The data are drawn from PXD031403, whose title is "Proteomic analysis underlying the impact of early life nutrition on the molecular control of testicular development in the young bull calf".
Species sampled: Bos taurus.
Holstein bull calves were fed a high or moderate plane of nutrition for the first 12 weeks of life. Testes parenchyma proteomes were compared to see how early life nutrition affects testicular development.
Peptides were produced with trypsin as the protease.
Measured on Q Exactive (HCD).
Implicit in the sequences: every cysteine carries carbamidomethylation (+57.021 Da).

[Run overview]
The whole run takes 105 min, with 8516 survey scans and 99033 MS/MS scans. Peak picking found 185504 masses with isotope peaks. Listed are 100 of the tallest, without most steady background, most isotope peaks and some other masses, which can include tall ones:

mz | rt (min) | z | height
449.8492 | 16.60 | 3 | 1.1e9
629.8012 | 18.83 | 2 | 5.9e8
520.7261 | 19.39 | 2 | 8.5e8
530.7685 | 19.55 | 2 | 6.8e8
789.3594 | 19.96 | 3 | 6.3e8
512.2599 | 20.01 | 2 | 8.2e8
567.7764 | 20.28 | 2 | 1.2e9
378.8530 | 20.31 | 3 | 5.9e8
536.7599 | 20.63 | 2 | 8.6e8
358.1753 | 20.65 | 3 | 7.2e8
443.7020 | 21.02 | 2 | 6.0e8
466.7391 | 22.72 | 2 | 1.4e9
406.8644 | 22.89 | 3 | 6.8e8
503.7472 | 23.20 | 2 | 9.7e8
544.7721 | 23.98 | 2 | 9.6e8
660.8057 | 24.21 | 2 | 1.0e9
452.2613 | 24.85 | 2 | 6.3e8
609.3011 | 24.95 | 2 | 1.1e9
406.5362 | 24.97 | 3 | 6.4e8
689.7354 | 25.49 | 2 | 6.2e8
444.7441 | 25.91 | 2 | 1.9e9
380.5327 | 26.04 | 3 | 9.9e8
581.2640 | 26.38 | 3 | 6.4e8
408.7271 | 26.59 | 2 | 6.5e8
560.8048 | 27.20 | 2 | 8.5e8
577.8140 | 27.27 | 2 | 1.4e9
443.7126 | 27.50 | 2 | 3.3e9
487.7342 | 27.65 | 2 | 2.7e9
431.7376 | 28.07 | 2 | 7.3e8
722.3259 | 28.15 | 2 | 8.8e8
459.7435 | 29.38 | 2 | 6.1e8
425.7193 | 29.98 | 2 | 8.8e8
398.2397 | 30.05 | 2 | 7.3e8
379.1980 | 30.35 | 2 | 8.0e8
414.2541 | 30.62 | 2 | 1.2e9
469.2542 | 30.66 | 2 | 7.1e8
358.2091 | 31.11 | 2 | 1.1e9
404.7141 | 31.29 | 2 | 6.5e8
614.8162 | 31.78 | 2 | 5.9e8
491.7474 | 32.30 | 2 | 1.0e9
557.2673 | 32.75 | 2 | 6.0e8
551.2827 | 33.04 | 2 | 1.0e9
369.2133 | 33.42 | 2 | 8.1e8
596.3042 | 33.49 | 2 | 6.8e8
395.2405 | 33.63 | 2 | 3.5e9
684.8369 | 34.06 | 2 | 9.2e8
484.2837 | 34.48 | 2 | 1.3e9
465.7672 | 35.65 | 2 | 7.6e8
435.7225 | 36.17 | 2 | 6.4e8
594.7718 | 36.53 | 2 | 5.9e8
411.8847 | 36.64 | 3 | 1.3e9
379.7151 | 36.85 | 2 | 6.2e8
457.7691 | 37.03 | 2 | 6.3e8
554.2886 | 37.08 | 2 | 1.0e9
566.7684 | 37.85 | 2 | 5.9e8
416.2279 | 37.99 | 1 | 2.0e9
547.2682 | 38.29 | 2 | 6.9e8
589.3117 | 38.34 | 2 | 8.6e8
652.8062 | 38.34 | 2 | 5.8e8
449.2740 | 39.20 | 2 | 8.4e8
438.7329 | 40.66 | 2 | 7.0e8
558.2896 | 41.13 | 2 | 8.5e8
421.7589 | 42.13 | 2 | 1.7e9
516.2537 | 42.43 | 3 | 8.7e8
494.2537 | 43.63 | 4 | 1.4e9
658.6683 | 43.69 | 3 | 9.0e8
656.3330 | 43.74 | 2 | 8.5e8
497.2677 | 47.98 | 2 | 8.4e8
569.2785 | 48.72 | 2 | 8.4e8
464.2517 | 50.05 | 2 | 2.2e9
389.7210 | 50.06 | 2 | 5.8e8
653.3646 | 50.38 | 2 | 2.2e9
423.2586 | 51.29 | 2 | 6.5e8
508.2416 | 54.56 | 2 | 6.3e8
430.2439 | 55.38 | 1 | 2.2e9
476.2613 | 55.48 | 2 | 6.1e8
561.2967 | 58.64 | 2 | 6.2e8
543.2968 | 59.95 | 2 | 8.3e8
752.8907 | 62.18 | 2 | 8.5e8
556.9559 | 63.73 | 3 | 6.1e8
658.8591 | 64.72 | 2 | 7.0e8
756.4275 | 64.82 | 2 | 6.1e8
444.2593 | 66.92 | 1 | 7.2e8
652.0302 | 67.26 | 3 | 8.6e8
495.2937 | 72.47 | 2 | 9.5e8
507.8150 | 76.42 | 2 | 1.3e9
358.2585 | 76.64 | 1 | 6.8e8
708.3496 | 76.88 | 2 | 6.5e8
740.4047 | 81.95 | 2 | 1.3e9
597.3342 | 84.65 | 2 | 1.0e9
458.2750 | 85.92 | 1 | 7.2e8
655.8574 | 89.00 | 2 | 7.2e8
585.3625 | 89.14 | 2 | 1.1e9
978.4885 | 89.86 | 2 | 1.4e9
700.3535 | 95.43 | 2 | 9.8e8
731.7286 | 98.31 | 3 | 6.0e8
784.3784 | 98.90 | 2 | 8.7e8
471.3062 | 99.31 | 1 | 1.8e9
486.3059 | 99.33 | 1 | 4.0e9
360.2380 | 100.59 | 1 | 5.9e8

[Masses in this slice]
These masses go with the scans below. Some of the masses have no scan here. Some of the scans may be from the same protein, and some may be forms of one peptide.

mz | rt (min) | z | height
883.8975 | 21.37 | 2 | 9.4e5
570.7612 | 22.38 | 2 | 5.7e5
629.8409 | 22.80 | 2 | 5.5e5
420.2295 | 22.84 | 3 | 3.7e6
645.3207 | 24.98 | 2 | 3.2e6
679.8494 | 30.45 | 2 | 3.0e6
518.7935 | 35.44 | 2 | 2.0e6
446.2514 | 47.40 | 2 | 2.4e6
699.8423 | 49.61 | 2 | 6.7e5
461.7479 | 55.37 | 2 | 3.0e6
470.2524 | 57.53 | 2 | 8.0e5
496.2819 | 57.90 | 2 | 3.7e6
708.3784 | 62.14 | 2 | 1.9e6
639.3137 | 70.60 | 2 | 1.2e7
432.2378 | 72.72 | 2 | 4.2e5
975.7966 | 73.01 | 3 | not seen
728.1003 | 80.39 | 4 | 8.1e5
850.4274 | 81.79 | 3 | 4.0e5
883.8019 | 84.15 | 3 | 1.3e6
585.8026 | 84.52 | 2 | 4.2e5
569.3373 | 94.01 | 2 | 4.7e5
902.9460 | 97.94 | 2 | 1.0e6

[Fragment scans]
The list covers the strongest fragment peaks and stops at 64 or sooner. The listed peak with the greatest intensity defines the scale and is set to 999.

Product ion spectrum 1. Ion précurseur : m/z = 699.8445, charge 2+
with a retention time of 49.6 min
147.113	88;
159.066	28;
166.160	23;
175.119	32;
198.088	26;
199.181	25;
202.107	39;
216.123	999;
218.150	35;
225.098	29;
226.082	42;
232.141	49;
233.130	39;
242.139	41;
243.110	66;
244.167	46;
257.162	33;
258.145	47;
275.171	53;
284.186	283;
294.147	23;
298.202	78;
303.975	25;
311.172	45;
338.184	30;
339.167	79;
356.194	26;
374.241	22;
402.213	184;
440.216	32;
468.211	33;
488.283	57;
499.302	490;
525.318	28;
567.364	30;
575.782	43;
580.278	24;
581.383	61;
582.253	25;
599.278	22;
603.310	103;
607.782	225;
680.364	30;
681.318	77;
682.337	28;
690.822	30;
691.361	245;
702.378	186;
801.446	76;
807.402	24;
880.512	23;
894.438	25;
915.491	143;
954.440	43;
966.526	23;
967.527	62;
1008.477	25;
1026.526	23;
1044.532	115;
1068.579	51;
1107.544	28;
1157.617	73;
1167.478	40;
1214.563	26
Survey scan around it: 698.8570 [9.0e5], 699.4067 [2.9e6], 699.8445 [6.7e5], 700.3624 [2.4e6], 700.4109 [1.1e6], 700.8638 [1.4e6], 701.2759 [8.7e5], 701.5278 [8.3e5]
Peak annotations: 147.113: y1, 275.171: y2, 580.278: y5, 807.402: y7, 954.440: y8, 1214.563: y10, 607.782: y10++, 257.162: y2-H2O, 258.145: y2-NH3, 575.782: y10-CH4SO++
Sequence: LAPYM[+15.9949]NLSMSQK
Estimated probability: 90%
Lower-ranked matches: none
Apparently also in the isolation window: QNLENVVDNVQK, charge 2, m/z 700.36; its peaks: 243.110: b2, 356.194: b3, 374.241: y3, 488.283: y4, 599.278: b5, 603.310: y5, 702.378: y6, 801.446: y7, 915.491: y8, 1044.532: y9, 1157.617: y10

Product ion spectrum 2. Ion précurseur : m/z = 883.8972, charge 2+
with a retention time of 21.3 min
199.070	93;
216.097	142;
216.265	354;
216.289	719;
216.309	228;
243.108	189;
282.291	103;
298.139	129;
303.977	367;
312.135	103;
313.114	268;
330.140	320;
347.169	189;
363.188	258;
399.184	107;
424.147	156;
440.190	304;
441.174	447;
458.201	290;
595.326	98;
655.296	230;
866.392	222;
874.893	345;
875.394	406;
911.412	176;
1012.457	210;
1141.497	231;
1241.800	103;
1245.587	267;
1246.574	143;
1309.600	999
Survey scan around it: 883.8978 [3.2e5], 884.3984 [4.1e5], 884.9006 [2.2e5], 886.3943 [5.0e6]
Peak annotations: 363.188: y3, 911.412: y8, 1012.457: y9, 1141.497: y10, 1309.600: y12, 655.296: y12++, 216.097: b2, 330.140: b3, 458.201: b4, 1245.587: y12-CH4SO, 199.070: b2-NH3, 312.135: b3-H2O, 313.114: b3-NH3, 440.190: b4-H2O, 441.174: b4-NH3, 874.893: prec-H2O++, 875.394: prec-NH3++, 243.108: int. NQ, 298.139: int. PAE, 399.184: int. PAET
Sequence: QSNQPAETNSM[+15.9949]SLSEK
Estimated probability: 90%
Lower-ranked matches: none

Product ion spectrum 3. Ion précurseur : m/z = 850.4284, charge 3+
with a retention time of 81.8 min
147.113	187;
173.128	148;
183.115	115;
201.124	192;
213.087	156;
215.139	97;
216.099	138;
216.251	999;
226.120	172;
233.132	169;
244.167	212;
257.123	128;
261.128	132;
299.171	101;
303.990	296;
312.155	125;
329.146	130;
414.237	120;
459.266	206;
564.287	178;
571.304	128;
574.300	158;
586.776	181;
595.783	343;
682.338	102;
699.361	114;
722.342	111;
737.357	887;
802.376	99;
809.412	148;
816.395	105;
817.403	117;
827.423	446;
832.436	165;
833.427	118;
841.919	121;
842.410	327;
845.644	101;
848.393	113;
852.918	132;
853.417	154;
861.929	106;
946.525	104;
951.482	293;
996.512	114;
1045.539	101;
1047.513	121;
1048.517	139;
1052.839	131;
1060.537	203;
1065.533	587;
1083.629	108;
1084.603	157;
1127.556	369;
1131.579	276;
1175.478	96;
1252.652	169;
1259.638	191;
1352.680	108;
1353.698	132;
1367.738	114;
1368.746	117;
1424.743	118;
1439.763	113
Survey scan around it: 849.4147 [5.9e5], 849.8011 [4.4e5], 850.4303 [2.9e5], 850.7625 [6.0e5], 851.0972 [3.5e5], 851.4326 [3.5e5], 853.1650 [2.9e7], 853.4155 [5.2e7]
Peak annotations: 459.266: y4, 574.300: y5, 737.357: y6, 951.482: y8, 1065.533: y9, 1352.680: y12, 861.929: y15++, 817.403: y21+++, 201.124: b2, 571.304: b5, 699.361: b6, 827.423: b7, 832.436: y7-H2O, 833.427: y7-NH3, 1047.513: y9-H2O, 1048.517: y9-NH3, 852.918: y15-H2O++, 853.417: y15-NH3++, 183.115: b2-H2O, 312.155: b3-H2O, 682.338: b6-NH3, 809.412: b7-H2O, 173.128: a2
Sequence: VTELQQQPLCTSVNTIYDNAVR
Estimated probability: 90%
Lower-ranked matches: none
Apparently also in the isolation window: VDNIQAGELTEGIWR, charge 2, m/z 850.93; its peaks: 329.146: b3, 1060.537: y9, 1131.579: y10, 1259.638: y11

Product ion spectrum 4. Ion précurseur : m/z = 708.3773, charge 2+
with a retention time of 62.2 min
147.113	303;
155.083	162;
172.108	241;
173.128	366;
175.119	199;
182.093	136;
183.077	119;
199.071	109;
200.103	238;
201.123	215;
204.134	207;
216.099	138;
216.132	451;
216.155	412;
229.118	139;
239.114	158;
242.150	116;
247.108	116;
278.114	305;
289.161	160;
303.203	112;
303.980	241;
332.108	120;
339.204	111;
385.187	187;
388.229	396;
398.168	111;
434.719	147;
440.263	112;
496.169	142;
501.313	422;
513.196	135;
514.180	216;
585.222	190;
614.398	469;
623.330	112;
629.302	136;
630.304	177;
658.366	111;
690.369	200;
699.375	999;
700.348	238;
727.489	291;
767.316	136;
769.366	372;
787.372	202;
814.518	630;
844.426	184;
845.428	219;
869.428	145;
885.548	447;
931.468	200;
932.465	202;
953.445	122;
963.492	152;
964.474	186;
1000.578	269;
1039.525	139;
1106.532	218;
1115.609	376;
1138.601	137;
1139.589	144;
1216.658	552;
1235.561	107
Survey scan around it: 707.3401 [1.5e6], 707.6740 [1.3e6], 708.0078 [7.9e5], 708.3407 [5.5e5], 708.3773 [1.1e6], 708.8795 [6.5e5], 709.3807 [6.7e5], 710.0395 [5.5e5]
Peak annotations: 175.119: y1, 289.161: y2, 388.229: y3, 501.313: y4, 614.398: y5, 727.489: y6, 814.518: y7, 885.548: y8, 1000.578: y9, 1115.609: y10, 1216.658: y11, 200.103: b2, 182.093: b2-H2O, 183.077: b2-NH3, 398.168: b4-H2O, 513.196: b5-H2O, 514.180: b5-NH3, 585.222: b6-NH3, 172.108: a2, 699.375: prec-H2O++, 173.128: int. SL-CO, 201.123: int. SL, 332.108: int. TDD
Sequence: QATDDASLLIVNR
Estimated probability: 99%
Lower-ranked matches: none
Apparently also in the isolation window: HTFSGVASVESSSGEAFHVGK, charge 3, m/z 707.34; its peaks: 147.113: y1, 204.134: y2, 239.114: b2, 303.203: y3, 440.263: y4, 629.302: b6, 658.366: y6, 787.372: b8, 844.426: y8, 931.468: y9

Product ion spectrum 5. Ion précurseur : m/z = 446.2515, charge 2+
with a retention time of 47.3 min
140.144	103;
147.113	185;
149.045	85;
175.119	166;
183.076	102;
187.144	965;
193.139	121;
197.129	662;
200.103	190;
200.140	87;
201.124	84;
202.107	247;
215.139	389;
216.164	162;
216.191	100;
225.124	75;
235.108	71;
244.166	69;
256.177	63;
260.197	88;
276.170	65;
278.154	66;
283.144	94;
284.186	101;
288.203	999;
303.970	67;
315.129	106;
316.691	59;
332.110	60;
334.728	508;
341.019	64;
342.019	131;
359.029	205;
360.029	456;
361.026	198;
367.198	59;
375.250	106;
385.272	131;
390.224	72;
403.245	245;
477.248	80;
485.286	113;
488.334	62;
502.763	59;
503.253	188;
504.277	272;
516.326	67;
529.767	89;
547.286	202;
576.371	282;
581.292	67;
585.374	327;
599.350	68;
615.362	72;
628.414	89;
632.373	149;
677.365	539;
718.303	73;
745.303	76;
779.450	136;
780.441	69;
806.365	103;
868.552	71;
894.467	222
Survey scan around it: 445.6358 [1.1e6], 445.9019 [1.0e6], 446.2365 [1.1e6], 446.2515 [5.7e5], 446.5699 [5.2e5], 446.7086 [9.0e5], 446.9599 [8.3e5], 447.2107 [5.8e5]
Peak annotations: 147.113: y1, 278.154: y2, 477.248: y4, 677.365: y6, 215.139: b2, 197.129: b2-H2O, 187.144: a2
Sequence: TISLAQMK
Estimated probability: 90%
Lower-ranked matches: none

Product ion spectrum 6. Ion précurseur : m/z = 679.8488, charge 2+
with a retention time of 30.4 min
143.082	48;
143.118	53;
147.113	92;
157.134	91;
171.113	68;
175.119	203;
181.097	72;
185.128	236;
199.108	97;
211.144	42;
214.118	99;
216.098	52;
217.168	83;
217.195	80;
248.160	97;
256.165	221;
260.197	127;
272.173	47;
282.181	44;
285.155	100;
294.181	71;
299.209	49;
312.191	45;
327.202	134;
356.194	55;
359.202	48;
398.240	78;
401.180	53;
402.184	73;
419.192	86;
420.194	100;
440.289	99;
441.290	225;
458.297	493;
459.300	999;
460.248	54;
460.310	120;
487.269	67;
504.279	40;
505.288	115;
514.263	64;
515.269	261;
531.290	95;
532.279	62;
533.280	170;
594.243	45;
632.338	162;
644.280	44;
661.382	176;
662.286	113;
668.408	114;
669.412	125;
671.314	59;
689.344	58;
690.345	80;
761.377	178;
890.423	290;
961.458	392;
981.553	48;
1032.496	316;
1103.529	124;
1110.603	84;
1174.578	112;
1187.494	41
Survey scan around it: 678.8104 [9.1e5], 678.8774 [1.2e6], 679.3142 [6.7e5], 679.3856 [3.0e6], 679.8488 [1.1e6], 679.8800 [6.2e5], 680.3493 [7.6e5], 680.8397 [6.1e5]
Peak annotations: 175.119: y1, 272.173: y2, 359.202: y3, 460.248: y4, 531.290: y5, 632.338: y6, 761.377: y7, 890.423: y8, 961.458: y9, 1032.496: y10, 1103.529: y11, 1174.578: y12, 185.128: b2, 256.165: b3, 327.202: b4, 398.240: b5, 514.263: y5-NH3, 157.134: a2, 299.209: a4, 214.118: int. AAA, 285.155: int. AAAA
Sequence: LAAAAAEETATSPR
Estimated probability: 99%
Lower-ranked matches: none

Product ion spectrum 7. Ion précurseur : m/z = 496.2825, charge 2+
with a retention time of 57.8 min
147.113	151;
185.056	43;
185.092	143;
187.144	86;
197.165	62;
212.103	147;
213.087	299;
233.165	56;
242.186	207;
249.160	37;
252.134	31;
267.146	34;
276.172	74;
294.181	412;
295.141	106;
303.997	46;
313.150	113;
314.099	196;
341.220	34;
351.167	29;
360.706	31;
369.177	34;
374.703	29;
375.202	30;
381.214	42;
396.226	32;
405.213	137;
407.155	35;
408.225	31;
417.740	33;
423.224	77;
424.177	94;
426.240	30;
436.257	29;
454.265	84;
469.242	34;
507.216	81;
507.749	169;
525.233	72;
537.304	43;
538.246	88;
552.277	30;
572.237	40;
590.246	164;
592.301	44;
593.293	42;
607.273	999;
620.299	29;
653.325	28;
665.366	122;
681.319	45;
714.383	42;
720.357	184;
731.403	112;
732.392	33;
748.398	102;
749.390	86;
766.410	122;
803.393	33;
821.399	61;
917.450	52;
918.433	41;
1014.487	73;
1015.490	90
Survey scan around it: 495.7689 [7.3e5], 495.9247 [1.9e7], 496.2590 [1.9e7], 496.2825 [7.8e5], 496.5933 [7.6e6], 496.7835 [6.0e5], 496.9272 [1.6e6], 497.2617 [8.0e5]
Peak annotations: 147.113: y1, 408.225: y3, 242.186: b2, 731.403: b6, 714.383: b6-NH3
Sequence: IKDNLFNK
Estimated probability: 90%
Lower-ranked matches: none

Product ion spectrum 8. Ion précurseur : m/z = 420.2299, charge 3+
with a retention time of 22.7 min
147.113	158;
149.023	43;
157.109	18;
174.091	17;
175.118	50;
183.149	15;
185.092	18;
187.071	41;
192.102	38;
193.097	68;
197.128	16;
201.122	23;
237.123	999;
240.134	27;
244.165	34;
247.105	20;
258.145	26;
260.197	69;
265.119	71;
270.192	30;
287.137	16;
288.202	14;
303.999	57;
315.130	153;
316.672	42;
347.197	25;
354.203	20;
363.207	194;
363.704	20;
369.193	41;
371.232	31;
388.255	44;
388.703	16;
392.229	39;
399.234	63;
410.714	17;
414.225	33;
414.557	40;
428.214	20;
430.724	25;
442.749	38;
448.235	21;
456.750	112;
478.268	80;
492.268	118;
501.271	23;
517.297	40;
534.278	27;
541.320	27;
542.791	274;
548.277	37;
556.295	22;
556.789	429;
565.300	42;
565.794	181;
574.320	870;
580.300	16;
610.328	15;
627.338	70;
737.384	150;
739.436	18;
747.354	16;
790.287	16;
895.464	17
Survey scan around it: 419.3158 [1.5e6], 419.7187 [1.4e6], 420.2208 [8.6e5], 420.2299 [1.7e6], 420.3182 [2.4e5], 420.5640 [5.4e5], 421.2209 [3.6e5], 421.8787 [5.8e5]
Peak annotations: 147.113: y1, 347.197: y3, 316.672: y5++, 747.354: y6, 430.724: y7++, 270.192: b2, 399.234: b3, 627.338: b5, 392.229: b6++, 456.750: b7++, 492.268: b8++, 556.789: b9++, 258.145: y2-H2O, 542.791: y9-H2O++, 610.328: b5-NH3, 895.464: b7-NH3, 448.235: b7-NH3++, 548.277: b9-NH3++, 414.225: prec-H2O+++, 414.557: prec-NH3+++
Sequence: RLEIDREAEK
Estimated probability: 99%
Lower-ranked matches: none

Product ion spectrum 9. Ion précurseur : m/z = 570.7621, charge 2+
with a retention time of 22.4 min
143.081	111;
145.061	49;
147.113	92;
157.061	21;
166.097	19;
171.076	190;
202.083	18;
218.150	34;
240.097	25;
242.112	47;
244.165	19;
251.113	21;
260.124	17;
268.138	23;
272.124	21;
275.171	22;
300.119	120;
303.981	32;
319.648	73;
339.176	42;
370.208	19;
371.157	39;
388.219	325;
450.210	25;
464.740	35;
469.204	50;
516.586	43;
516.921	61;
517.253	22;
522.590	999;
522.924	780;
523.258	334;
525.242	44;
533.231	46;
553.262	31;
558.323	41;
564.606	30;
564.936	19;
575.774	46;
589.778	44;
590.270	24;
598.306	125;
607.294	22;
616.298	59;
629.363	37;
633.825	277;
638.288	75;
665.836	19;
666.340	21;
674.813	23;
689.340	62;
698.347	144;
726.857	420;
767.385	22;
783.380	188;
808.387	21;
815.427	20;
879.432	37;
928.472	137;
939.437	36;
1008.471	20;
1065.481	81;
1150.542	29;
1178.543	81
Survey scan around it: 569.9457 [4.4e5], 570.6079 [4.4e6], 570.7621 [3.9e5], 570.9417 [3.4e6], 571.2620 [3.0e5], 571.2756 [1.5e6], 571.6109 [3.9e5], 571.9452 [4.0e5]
Peak annotations: 147.113: y1, 275.171: y2, 553.262: y4, 666.340: y5, 767.385: y6, 939.437: y8, 202.083: b2
Sequence: SNGDTIDYQK
Estimated probability: 90%
Lower-ranked matches: none

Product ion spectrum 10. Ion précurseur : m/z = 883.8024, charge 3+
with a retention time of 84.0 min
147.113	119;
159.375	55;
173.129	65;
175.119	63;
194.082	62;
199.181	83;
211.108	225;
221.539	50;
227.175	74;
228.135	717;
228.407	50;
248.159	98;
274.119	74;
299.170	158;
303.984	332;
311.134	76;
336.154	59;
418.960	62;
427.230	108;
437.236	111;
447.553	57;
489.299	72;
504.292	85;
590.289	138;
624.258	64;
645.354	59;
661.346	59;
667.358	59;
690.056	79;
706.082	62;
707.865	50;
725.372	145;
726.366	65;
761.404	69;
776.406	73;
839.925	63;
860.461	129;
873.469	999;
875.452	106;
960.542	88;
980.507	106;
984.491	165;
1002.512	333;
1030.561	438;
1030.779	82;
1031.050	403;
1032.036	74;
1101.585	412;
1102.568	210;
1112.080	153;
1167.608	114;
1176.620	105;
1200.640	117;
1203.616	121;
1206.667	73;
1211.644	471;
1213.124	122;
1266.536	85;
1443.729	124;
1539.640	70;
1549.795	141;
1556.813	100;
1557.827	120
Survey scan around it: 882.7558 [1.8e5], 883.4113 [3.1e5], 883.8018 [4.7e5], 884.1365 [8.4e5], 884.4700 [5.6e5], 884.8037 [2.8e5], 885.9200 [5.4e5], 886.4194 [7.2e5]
Peak annotations: 147.113: y1, 248.159: y2, 489.299: y4, 776.406: y7, 873.469: y8, 437.236: y8++, 1002.512: y9, 1101.585: y10, 1200.640: y11, 1443.729: y13, 1556.813: y14, 1030.561: y19++, 1112.080: y20++, 1211.644: y22++, 228.135: b2, 299.170: b3, 427.230: b4, 590.289: b5, 980.507: b9, 1206.667: b11, 725.372: b13++, 984.491: y9-H2O, 1167.608: y21-NH3++, 211.108: b2-NH3, 726.366: b7-H2O, 199.181: int. II-CO, 227.175: int. II, 504.292: int. PGVHI, 1557.827: y14 isotope
Sequence: VQAQYPGVHIINEVVEPSAEQITK
Estimated probability: 99%
Lower-ranked matches: none

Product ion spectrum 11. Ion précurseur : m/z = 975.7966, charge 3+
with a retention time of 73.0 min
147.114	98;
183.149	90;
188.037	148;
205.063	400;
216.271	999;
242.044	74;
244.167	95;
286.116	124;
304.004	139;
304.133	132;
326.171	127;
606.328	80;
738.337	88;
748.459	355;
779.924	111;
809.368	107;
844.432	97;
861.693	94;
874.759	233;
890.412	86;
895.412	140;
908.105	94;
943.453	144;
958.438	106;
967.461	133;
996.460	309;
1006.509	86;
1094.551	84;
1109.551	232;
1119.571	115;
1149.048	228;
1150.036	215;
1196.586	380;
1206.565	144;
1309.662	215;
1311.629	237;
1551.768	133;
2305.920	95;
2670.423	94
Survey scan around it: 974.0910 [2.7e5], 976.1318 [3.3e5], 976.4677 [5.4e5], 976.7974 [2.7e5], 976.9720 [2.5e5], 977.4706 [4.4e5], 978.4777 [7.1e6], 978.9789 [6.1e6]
Peak annotations: 147.114: y1, 844.432: y7, 1149.048: y20++, 1206.565: y21++, 1311.629: y23++, 874.759: y23+++, 205.063: b2, 304.133: b3
Sequence: GM[+15.9949]VPLDPVQESSSFDLPHEPTQSHFK
Estimated probability: 60%
Lower-ranked matches: none

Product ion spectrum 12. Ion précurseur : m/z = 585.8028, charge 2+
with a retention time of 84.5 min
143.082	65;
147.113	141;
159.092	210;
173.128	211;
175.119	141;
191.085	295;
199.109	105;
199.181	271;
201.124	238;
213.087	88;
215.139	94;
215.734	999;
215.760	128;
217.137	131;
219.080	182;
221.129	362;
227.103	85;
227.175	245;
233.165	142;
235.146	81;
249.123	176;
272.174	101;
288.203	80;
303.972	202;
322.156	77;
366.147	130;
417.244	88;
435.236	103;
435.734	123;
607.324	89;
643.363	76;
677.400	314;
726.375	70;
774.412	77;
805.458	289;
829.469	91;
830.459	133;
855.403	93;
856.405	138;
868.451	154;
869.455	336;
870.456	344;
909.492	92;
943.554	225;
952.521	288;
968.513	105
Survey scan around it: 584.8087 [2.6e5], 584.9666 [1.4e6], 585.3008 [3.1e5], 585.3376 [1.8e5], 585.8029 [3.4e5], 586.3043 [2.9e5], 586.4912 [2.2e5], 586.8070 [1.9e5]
Peak annotations: 175.119: y1, 288.203: y2, 417.244: y3, 677.400: y5, 805.458: y6, 952.521: y7, 219.080: b2, 366.147: b3, 191.085: a2
Sequence: M[+15.9949]AFQFIELR
Estimated probability: 99%
Lower-ranked matches: none

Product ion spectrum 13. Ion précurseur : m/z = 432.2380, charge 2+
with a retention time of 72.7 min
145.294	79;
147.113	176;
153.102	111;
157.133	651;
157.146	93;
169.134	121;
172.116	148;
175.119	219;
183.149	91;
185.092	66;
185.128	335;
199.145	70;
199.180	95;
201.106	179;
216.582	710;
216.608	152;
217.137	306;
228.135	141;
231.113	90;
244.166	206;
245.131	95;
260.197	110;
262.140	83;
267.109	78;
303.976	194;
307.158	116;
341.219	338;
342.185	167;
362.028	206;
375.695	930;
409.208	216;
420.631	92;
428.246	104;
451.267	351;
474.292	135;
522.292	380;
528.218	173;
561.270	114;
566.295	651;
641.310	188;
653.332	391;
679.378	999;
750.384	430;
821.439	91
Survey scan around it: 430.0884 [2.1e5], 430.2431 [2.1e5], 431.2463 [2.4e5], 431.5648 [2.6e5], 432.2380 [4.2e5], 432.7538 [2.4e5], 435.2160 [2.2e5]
Peak annotations: 147.113: y1, 262.140: y2, 409.208: y3, 522.292: y4, 653.332: y5, 750.384: y6, 375.695: y6++, 342.185: b3, 183.149: a2
Sequence: LPMLFDK
Estimated probability: 99%
Lower-ranked matches: none

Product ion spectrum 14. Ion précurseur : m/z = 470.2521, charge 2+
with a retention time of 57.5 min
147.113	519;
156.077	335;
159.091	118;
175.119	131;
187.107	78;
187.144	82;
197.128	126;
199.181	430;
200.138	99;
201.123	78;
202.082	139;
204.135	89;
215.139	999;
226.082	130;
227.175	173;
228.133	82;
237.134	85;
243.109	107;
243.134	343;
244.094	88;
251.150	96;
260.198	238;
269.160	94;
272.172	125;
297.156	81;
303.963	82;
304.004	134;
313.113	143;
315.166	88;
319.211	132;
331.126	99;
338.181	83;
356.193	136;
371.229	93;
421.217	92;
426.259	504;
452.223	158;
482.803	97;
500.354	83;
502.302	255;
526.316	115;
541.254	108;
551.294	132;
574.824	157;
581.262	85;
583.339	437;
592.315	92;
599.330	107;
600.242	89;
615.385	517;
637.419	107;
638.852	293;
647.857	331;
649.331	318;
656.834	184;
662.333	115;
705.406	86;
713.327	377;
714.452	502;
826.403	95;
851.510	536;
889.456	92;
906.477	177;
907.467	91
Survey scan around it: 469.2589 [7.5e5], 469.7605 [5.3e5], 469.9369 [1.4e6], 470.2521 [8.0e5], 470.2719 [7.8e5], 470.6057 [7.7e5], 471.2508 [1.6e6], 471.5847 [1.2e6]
Peak annotations: 175.119: y1, 338.181: y2, 600.242: y4, 713.327: y5, 826.403: y6, 227.175: b2, 421.217: y3-CH4SO, 649.331: y5-CH4SO, 199.181: a2
Sequence: LLLDM[+15.9949]YR
Estimated probability: 90%
Lower-ranked matches: none

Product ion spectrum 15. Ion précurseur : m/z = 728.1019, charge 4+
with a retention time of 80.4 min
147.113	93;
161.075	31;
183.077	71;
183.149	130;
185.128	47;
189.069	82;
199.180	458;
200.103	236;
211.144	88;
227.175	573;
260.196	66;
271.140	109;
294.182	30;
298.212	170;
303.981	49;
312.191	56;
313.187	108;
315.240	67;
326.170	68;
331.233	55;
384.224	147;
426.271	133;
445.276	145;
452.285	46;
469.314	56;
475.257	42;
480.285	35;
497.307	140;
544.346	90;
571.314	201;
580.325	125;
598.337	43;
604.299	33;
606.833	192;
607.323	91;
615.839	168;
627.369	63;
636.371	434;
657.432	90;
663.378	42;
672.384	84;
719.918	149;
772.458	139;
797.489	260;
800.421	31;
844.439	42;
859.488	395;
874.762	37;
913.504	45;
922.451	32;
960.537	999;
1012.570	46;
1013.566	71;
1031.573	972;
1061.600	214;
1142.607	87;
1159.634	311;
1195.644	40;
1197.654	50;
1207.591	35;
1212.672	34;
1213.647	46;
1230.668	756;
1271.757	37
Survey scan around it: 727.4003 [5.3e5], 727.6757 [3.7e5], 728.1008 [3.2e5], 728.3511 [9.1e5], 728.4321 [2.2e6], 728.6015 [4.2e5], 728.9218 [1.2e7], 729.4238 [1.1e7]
Peak annotations: 147.113: y1, 294.182: y2, 844.439: y7, 1207.591: y10, 604.299: y10++, 922.451: y16++, 874.762: y23+++, 189.069: b2, 161.075: a2
Sequence: GMVPLDPVQESSSFDLPHEPTQSHFK
Estimated probability: 90%
Lower-ranked matches: none
Apparently also in the isolation window: ILAQATSDLVNAIK, charge 2, m/z 728.92; its peaks: 227.175: b2, 260.196: y2, 298.212: b3, 331.233: y3, 426.271: b4, 445.276: y4, 497.307: b5, 544.346: y5, 657.432: y6, 772.458: y7, 800.421: b8, 859.488: y8, 913.504: b9, 960.537: y9, 1012.570: b10, 1031.573: y10, 1159.634: y11, 1197.654: b12, 1230.668: y12

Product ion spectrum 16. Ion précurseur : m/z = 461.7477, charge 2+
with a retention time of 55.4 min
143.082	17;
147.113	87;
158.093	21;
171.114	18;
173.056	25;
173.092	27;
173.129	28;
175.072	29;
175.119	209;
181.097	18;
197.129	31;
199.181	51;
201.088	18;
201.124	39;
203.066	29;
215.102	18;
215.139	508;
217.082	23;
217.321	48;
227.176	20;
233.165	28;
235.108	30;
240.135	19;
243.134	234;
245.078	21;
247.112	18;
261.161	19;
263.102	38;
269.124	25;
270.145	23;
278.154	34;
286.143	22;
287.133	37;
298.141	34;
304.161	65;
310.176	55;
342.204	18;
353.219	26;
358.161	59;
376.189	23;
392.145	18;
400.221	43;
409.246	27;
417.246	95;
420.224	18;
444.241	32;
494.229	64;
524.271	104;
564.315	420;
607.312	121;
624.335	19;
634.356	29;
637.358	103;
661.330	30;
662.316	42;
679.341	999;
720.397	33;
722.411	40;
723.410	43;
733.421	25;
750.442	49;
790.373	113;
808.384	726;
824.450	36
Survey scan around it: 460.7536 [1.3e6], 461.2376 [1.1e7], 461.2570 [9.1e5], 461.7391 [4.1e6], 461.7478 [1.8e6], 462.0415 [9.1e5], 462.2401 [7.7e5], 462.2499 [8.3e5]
Peak annotations: 147.113: y1, 310.176: y2, 409.246: y3, 524.271: y4, 637.358: y5, 750.442: y6, 173.056: b2, 286.143: b3, 733.421: y6-NH3
Sequence: GDLIDVYK
Estimated probability: 90%
Lower-ranked matches: none

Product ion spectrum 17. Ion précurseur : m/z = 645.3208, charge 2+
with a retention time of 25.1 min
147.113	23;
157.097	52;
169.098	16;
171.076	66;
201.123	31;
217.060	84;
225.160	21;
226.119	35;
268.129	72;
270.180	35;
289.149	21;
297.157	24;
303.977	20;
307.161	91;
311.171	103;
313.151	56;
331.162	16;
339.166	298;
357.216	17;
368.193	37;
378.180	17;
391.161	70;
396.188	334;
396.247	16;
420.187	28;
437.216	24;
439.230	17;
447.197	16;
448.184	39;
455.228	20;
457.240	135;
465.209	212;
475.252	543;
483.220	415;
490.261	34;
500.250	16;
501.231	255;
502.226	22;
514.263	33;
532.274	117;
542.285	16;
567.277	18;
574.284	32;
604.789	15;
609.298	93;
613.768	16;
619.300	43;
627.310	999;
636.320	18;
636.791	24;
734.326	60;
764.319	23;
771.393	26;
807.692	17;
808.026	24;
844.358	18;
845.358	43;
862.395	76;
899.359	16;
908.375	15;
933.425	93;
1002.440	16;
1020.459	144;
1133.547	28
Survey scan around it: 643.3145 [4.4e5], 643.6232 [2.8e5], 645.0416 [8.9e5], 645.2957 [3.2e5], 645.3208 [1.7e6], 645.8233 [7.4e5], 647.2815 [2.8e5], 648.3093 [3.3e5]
Peak annotations: 147.113: y1, 490.261: y5, 619.300: y6, 734.326: y7, 862.395: y8, 933.425: y9, 1020.459: y10, 1133.547: y11, 567.277: y11++, 157.097: b2, 270.180: b3, 357.216: b4, 201.123: y2-NH3, 845.358: y8-NH3, 1002.440: y10-H2O, 502.226: y10-NH3++, 636.320: prec-H2O++
Sequence: GVLSAQDESGQAK
Estimated probability: 90%
Lower-ranked matches: none

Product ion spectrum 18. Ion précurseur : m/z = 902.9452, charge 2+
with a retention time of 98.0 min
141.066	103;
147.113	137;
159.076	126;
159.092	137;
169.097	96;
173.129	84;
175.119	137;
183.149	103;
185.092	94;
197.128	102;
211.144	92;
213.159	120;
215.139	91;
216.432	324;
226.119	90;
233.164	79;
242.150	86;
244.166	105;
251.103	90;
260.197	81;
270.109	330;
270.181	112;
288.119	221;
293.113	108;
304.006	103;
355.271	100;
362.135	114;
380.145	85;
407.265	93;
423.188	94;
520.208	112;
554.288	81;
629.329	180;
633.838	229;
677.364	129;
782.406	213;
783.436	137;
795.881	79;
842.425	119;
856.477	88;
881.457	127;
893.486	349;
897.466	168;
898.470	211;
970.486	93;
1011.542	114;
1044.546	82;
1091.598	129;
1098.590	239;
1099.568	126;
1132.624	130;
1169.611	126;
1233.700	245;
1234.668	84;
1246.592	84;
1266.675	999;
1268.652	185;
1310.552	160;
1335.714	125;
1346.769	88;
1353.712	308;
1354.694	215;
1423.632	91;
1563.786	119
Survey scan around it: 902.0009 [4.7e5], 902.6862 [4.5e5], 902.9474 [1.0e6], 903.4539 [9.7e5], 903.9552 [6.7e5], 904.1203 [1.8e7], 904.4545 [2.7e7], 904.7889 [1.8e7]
Peak annotations: 147.113: y1, 260.197: y2, 407.265: y3, 783.436: y7, 898.470: y8, 1011.542: y9, 1098.590: y10, 1169.611: y11, 1266.675: y12, 633.838: y12++, 1353.712: y13, 677.364: y13++, 159.076: b2, 288.119: b3, 881.457: y8-NH3, 1335.714: y13-H2O, 141.066: b2-H2O, 270.109: b3-H2O, 520.208: b5-H2O, 169.097: int. PA, 185.092: int. SP, 251.103: int. YS, 293.113: int. EY, 362.135: int. SEY-H2O, 380.145: int. SEY
Sequence: ASEYSPASLDTFGAFLK at M+1
Estimated probability: 99%
Lower-ranked matches: none

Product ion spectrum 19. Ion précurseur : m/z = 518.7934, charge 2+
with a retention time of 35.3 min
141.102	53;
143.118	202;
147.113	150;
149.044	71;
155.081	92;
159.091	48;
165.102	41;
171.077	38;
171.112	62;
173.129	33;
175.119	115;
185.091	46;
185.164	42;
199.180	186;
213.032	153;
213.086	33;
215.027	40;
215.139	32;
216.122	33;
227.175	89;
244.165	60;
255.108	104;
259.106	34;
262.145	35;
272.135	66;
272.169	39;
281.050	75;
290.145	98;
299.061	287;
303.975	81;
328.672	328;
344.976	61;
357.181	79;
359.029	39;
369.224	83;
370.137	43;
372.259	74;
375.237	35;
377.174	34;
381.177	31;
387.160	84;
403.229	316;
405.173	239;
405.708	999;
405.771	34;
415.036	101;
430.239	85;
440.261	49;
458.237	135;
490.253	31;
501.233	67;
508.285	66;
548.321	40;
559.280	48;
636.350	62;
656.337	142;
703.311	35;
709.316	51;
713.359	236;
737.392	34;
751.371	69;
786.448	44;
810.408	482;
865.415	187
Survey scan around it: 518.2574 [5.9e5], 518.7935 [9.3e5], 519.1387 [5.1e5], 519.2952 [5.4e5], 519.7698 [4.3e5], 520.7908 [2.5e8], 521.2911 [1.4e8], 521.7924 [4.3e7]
Peak annotations: 175.119: y1, 272.169: y2, 430.239: y4, 559.280: y5, 656.337: y6, 328.672: y6++, 713.359: y7, 357.181: y7++, 810.408: y8, 405.708: y8++, 227.175: b2, 199.180: a2, 155.081: int. PG, 185.091: int. SP, 381.177: int. PGPE
Sequence: ILPGPEASPR
Estimated probability: 99%
Lower-ranked matches: none

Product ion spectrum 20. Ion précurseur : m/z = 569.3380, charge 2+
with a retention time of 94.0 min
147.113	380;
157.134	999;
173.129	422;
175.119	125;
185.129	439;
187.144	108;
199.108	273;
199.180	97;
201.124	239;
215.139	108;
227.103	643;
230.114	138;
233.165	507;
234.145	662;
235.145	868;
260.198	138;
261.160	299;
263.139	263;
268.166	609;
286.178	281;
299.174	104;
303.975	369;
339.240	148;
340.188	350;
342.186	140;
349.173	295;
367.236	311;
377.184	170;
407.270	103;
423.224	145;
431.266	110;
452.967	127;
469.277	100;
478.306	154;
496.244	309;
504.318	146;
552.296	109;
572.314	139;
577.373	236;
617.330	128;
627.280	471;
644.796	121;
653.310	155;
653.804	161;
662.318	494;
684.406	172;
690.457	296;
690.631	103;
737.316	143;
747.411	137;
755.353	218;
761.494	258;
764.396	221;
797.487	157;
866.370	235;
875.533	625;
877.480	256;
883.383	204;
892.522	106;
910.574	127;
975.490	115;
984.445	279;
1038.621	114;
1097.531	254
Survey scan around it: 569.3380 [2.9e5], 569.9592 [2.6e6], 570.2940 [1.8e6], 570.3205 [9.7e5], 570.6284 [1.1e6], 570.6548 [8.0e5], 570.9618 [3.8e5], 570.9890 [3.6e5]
Peak annotations: 147.113: y1, 260.198: y2, 407.270: y3, 478.306: y4, 577.373: y5, 690.457: y6, 761.494: y7, 875.533: y8, 263.139: b2, 377.184: b3, 235.145: a2, 299.174: int. NAL, 431.266: int. LVAF
Sequence: VYNALVAFIK
Estimated probability: 99%
Lower-ranked matches: none
Apparently also in the isolation window: ALTVPELTQQMFDSK, charge 3, m/z 569.96; its peaks: 185.129: b2, 234.145: y2, 286.178: b3, 349.173: y3, 496.244: y4, 627.280: y5, 984.445: y8, 1097.531: y9

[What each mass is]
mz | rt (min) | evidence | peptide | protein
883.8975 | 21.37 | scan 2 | QSNQPAETNSM[+15.9949]SLSEK | ZC3HC1
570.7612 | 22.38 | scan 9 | SNGDTIDYQK | TBC1D8
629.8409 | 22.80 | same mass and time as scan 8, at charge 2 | RLEIDREAEK | LRRC59
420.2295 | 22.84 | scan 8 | RLEIDREAEK | LRRC59
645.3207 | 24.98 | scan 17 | GVLSAQDESGQAK | AKAP8L
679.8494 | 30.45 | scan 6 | LAAAAAEETATSPR | PAXX
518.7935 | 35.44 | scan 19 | ILPGPEASPR | ENG
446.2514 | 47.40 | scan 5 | TISLAQMK | MT-ND5
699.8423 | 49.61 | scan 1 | LAPYM[+15.9949]NLSMSQK | MT-ND5
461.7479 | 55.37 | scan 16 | GDLIDVYK | IFI44
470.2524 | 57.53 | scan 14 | LLLDM[+15.9949]YR | RNF20
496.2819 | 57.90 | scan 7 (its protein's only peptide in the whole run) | IKDNLFNK | RNA-directed DNA polymerase (A0ABI0P1R5) (rests on one peptide)
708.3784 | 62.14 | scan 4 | QATDDASLLIVNR | RNF20
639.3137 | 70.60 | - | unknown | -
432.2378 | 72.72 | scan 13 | LPMLFDK | IFI44
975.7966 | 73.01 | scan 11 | GM[+15.9949]VPLDPVQESSSFDLPHEPTQSHFK (uncertain) | ZKSCAN1, if the peptide is right
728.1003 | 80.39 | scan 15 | GMVPLDPVQESSSFDLPHEPTQSHFK | ZKSCAN1
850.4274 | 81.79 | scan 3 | VTELQQQPLCTSVNTIYDNAVR | LRRC59
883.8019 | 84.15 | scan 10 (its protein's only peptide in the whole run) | VQAQYPGVHIINEVVEPSAEQITK | HNMT (rests on one peptide)
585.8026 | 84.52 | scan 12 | M[+15.9949]AFQFIELR | TBC1D8
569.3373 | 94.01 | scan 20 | VYNALVAFIK | TARS2
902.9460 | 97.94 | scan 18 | ASEYSPASLDTFGAFLK at M+1 | ZKSCAN1

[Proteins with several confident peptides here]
- Scans 1 and 5: 2 peptides of NADH-ubiquinone oxidoreductase chain 5 (MT-ND5, P03920). These scans cover residues 536-547 and 565-572 of its 606 residues.
- Scans 3 and 8: 2 peptides of Leucine-rich repeat-containing protein 59 (LRRC59, Q5E9X4). These scans cover residues 162-171 and 267-288 of its 306 residues.
- Scans 4 and 14: 2 peptides of E3 ubiquitin-protein ligase BRE1A (RNF20, A2VDP1). These scans cover residues 83-95 and 645-651 of its 975 residues.
- Scans 9 and 12: 2 peptides of TBC1 domain family member 8 (TBC1D8, F1N7K9). These scans cover residues 385-393 and 968-977 of its 1157 residues.
- Scans 13 and 16: 2 peptides of Interferon induced protein 44 (IFI44, A0A3Q1M1V5). These scans cover residues 96-102 and 368-375 of its 442 residues.
- Scans 15 and 18: 2 peptides of Zinc finger protein with KRAB and SCAN domains 1 (ZKSCAN1, E1BIL7). These scans cover residues 156-181 and 544-560 of its 563 residues. Scan 11 may belong here too.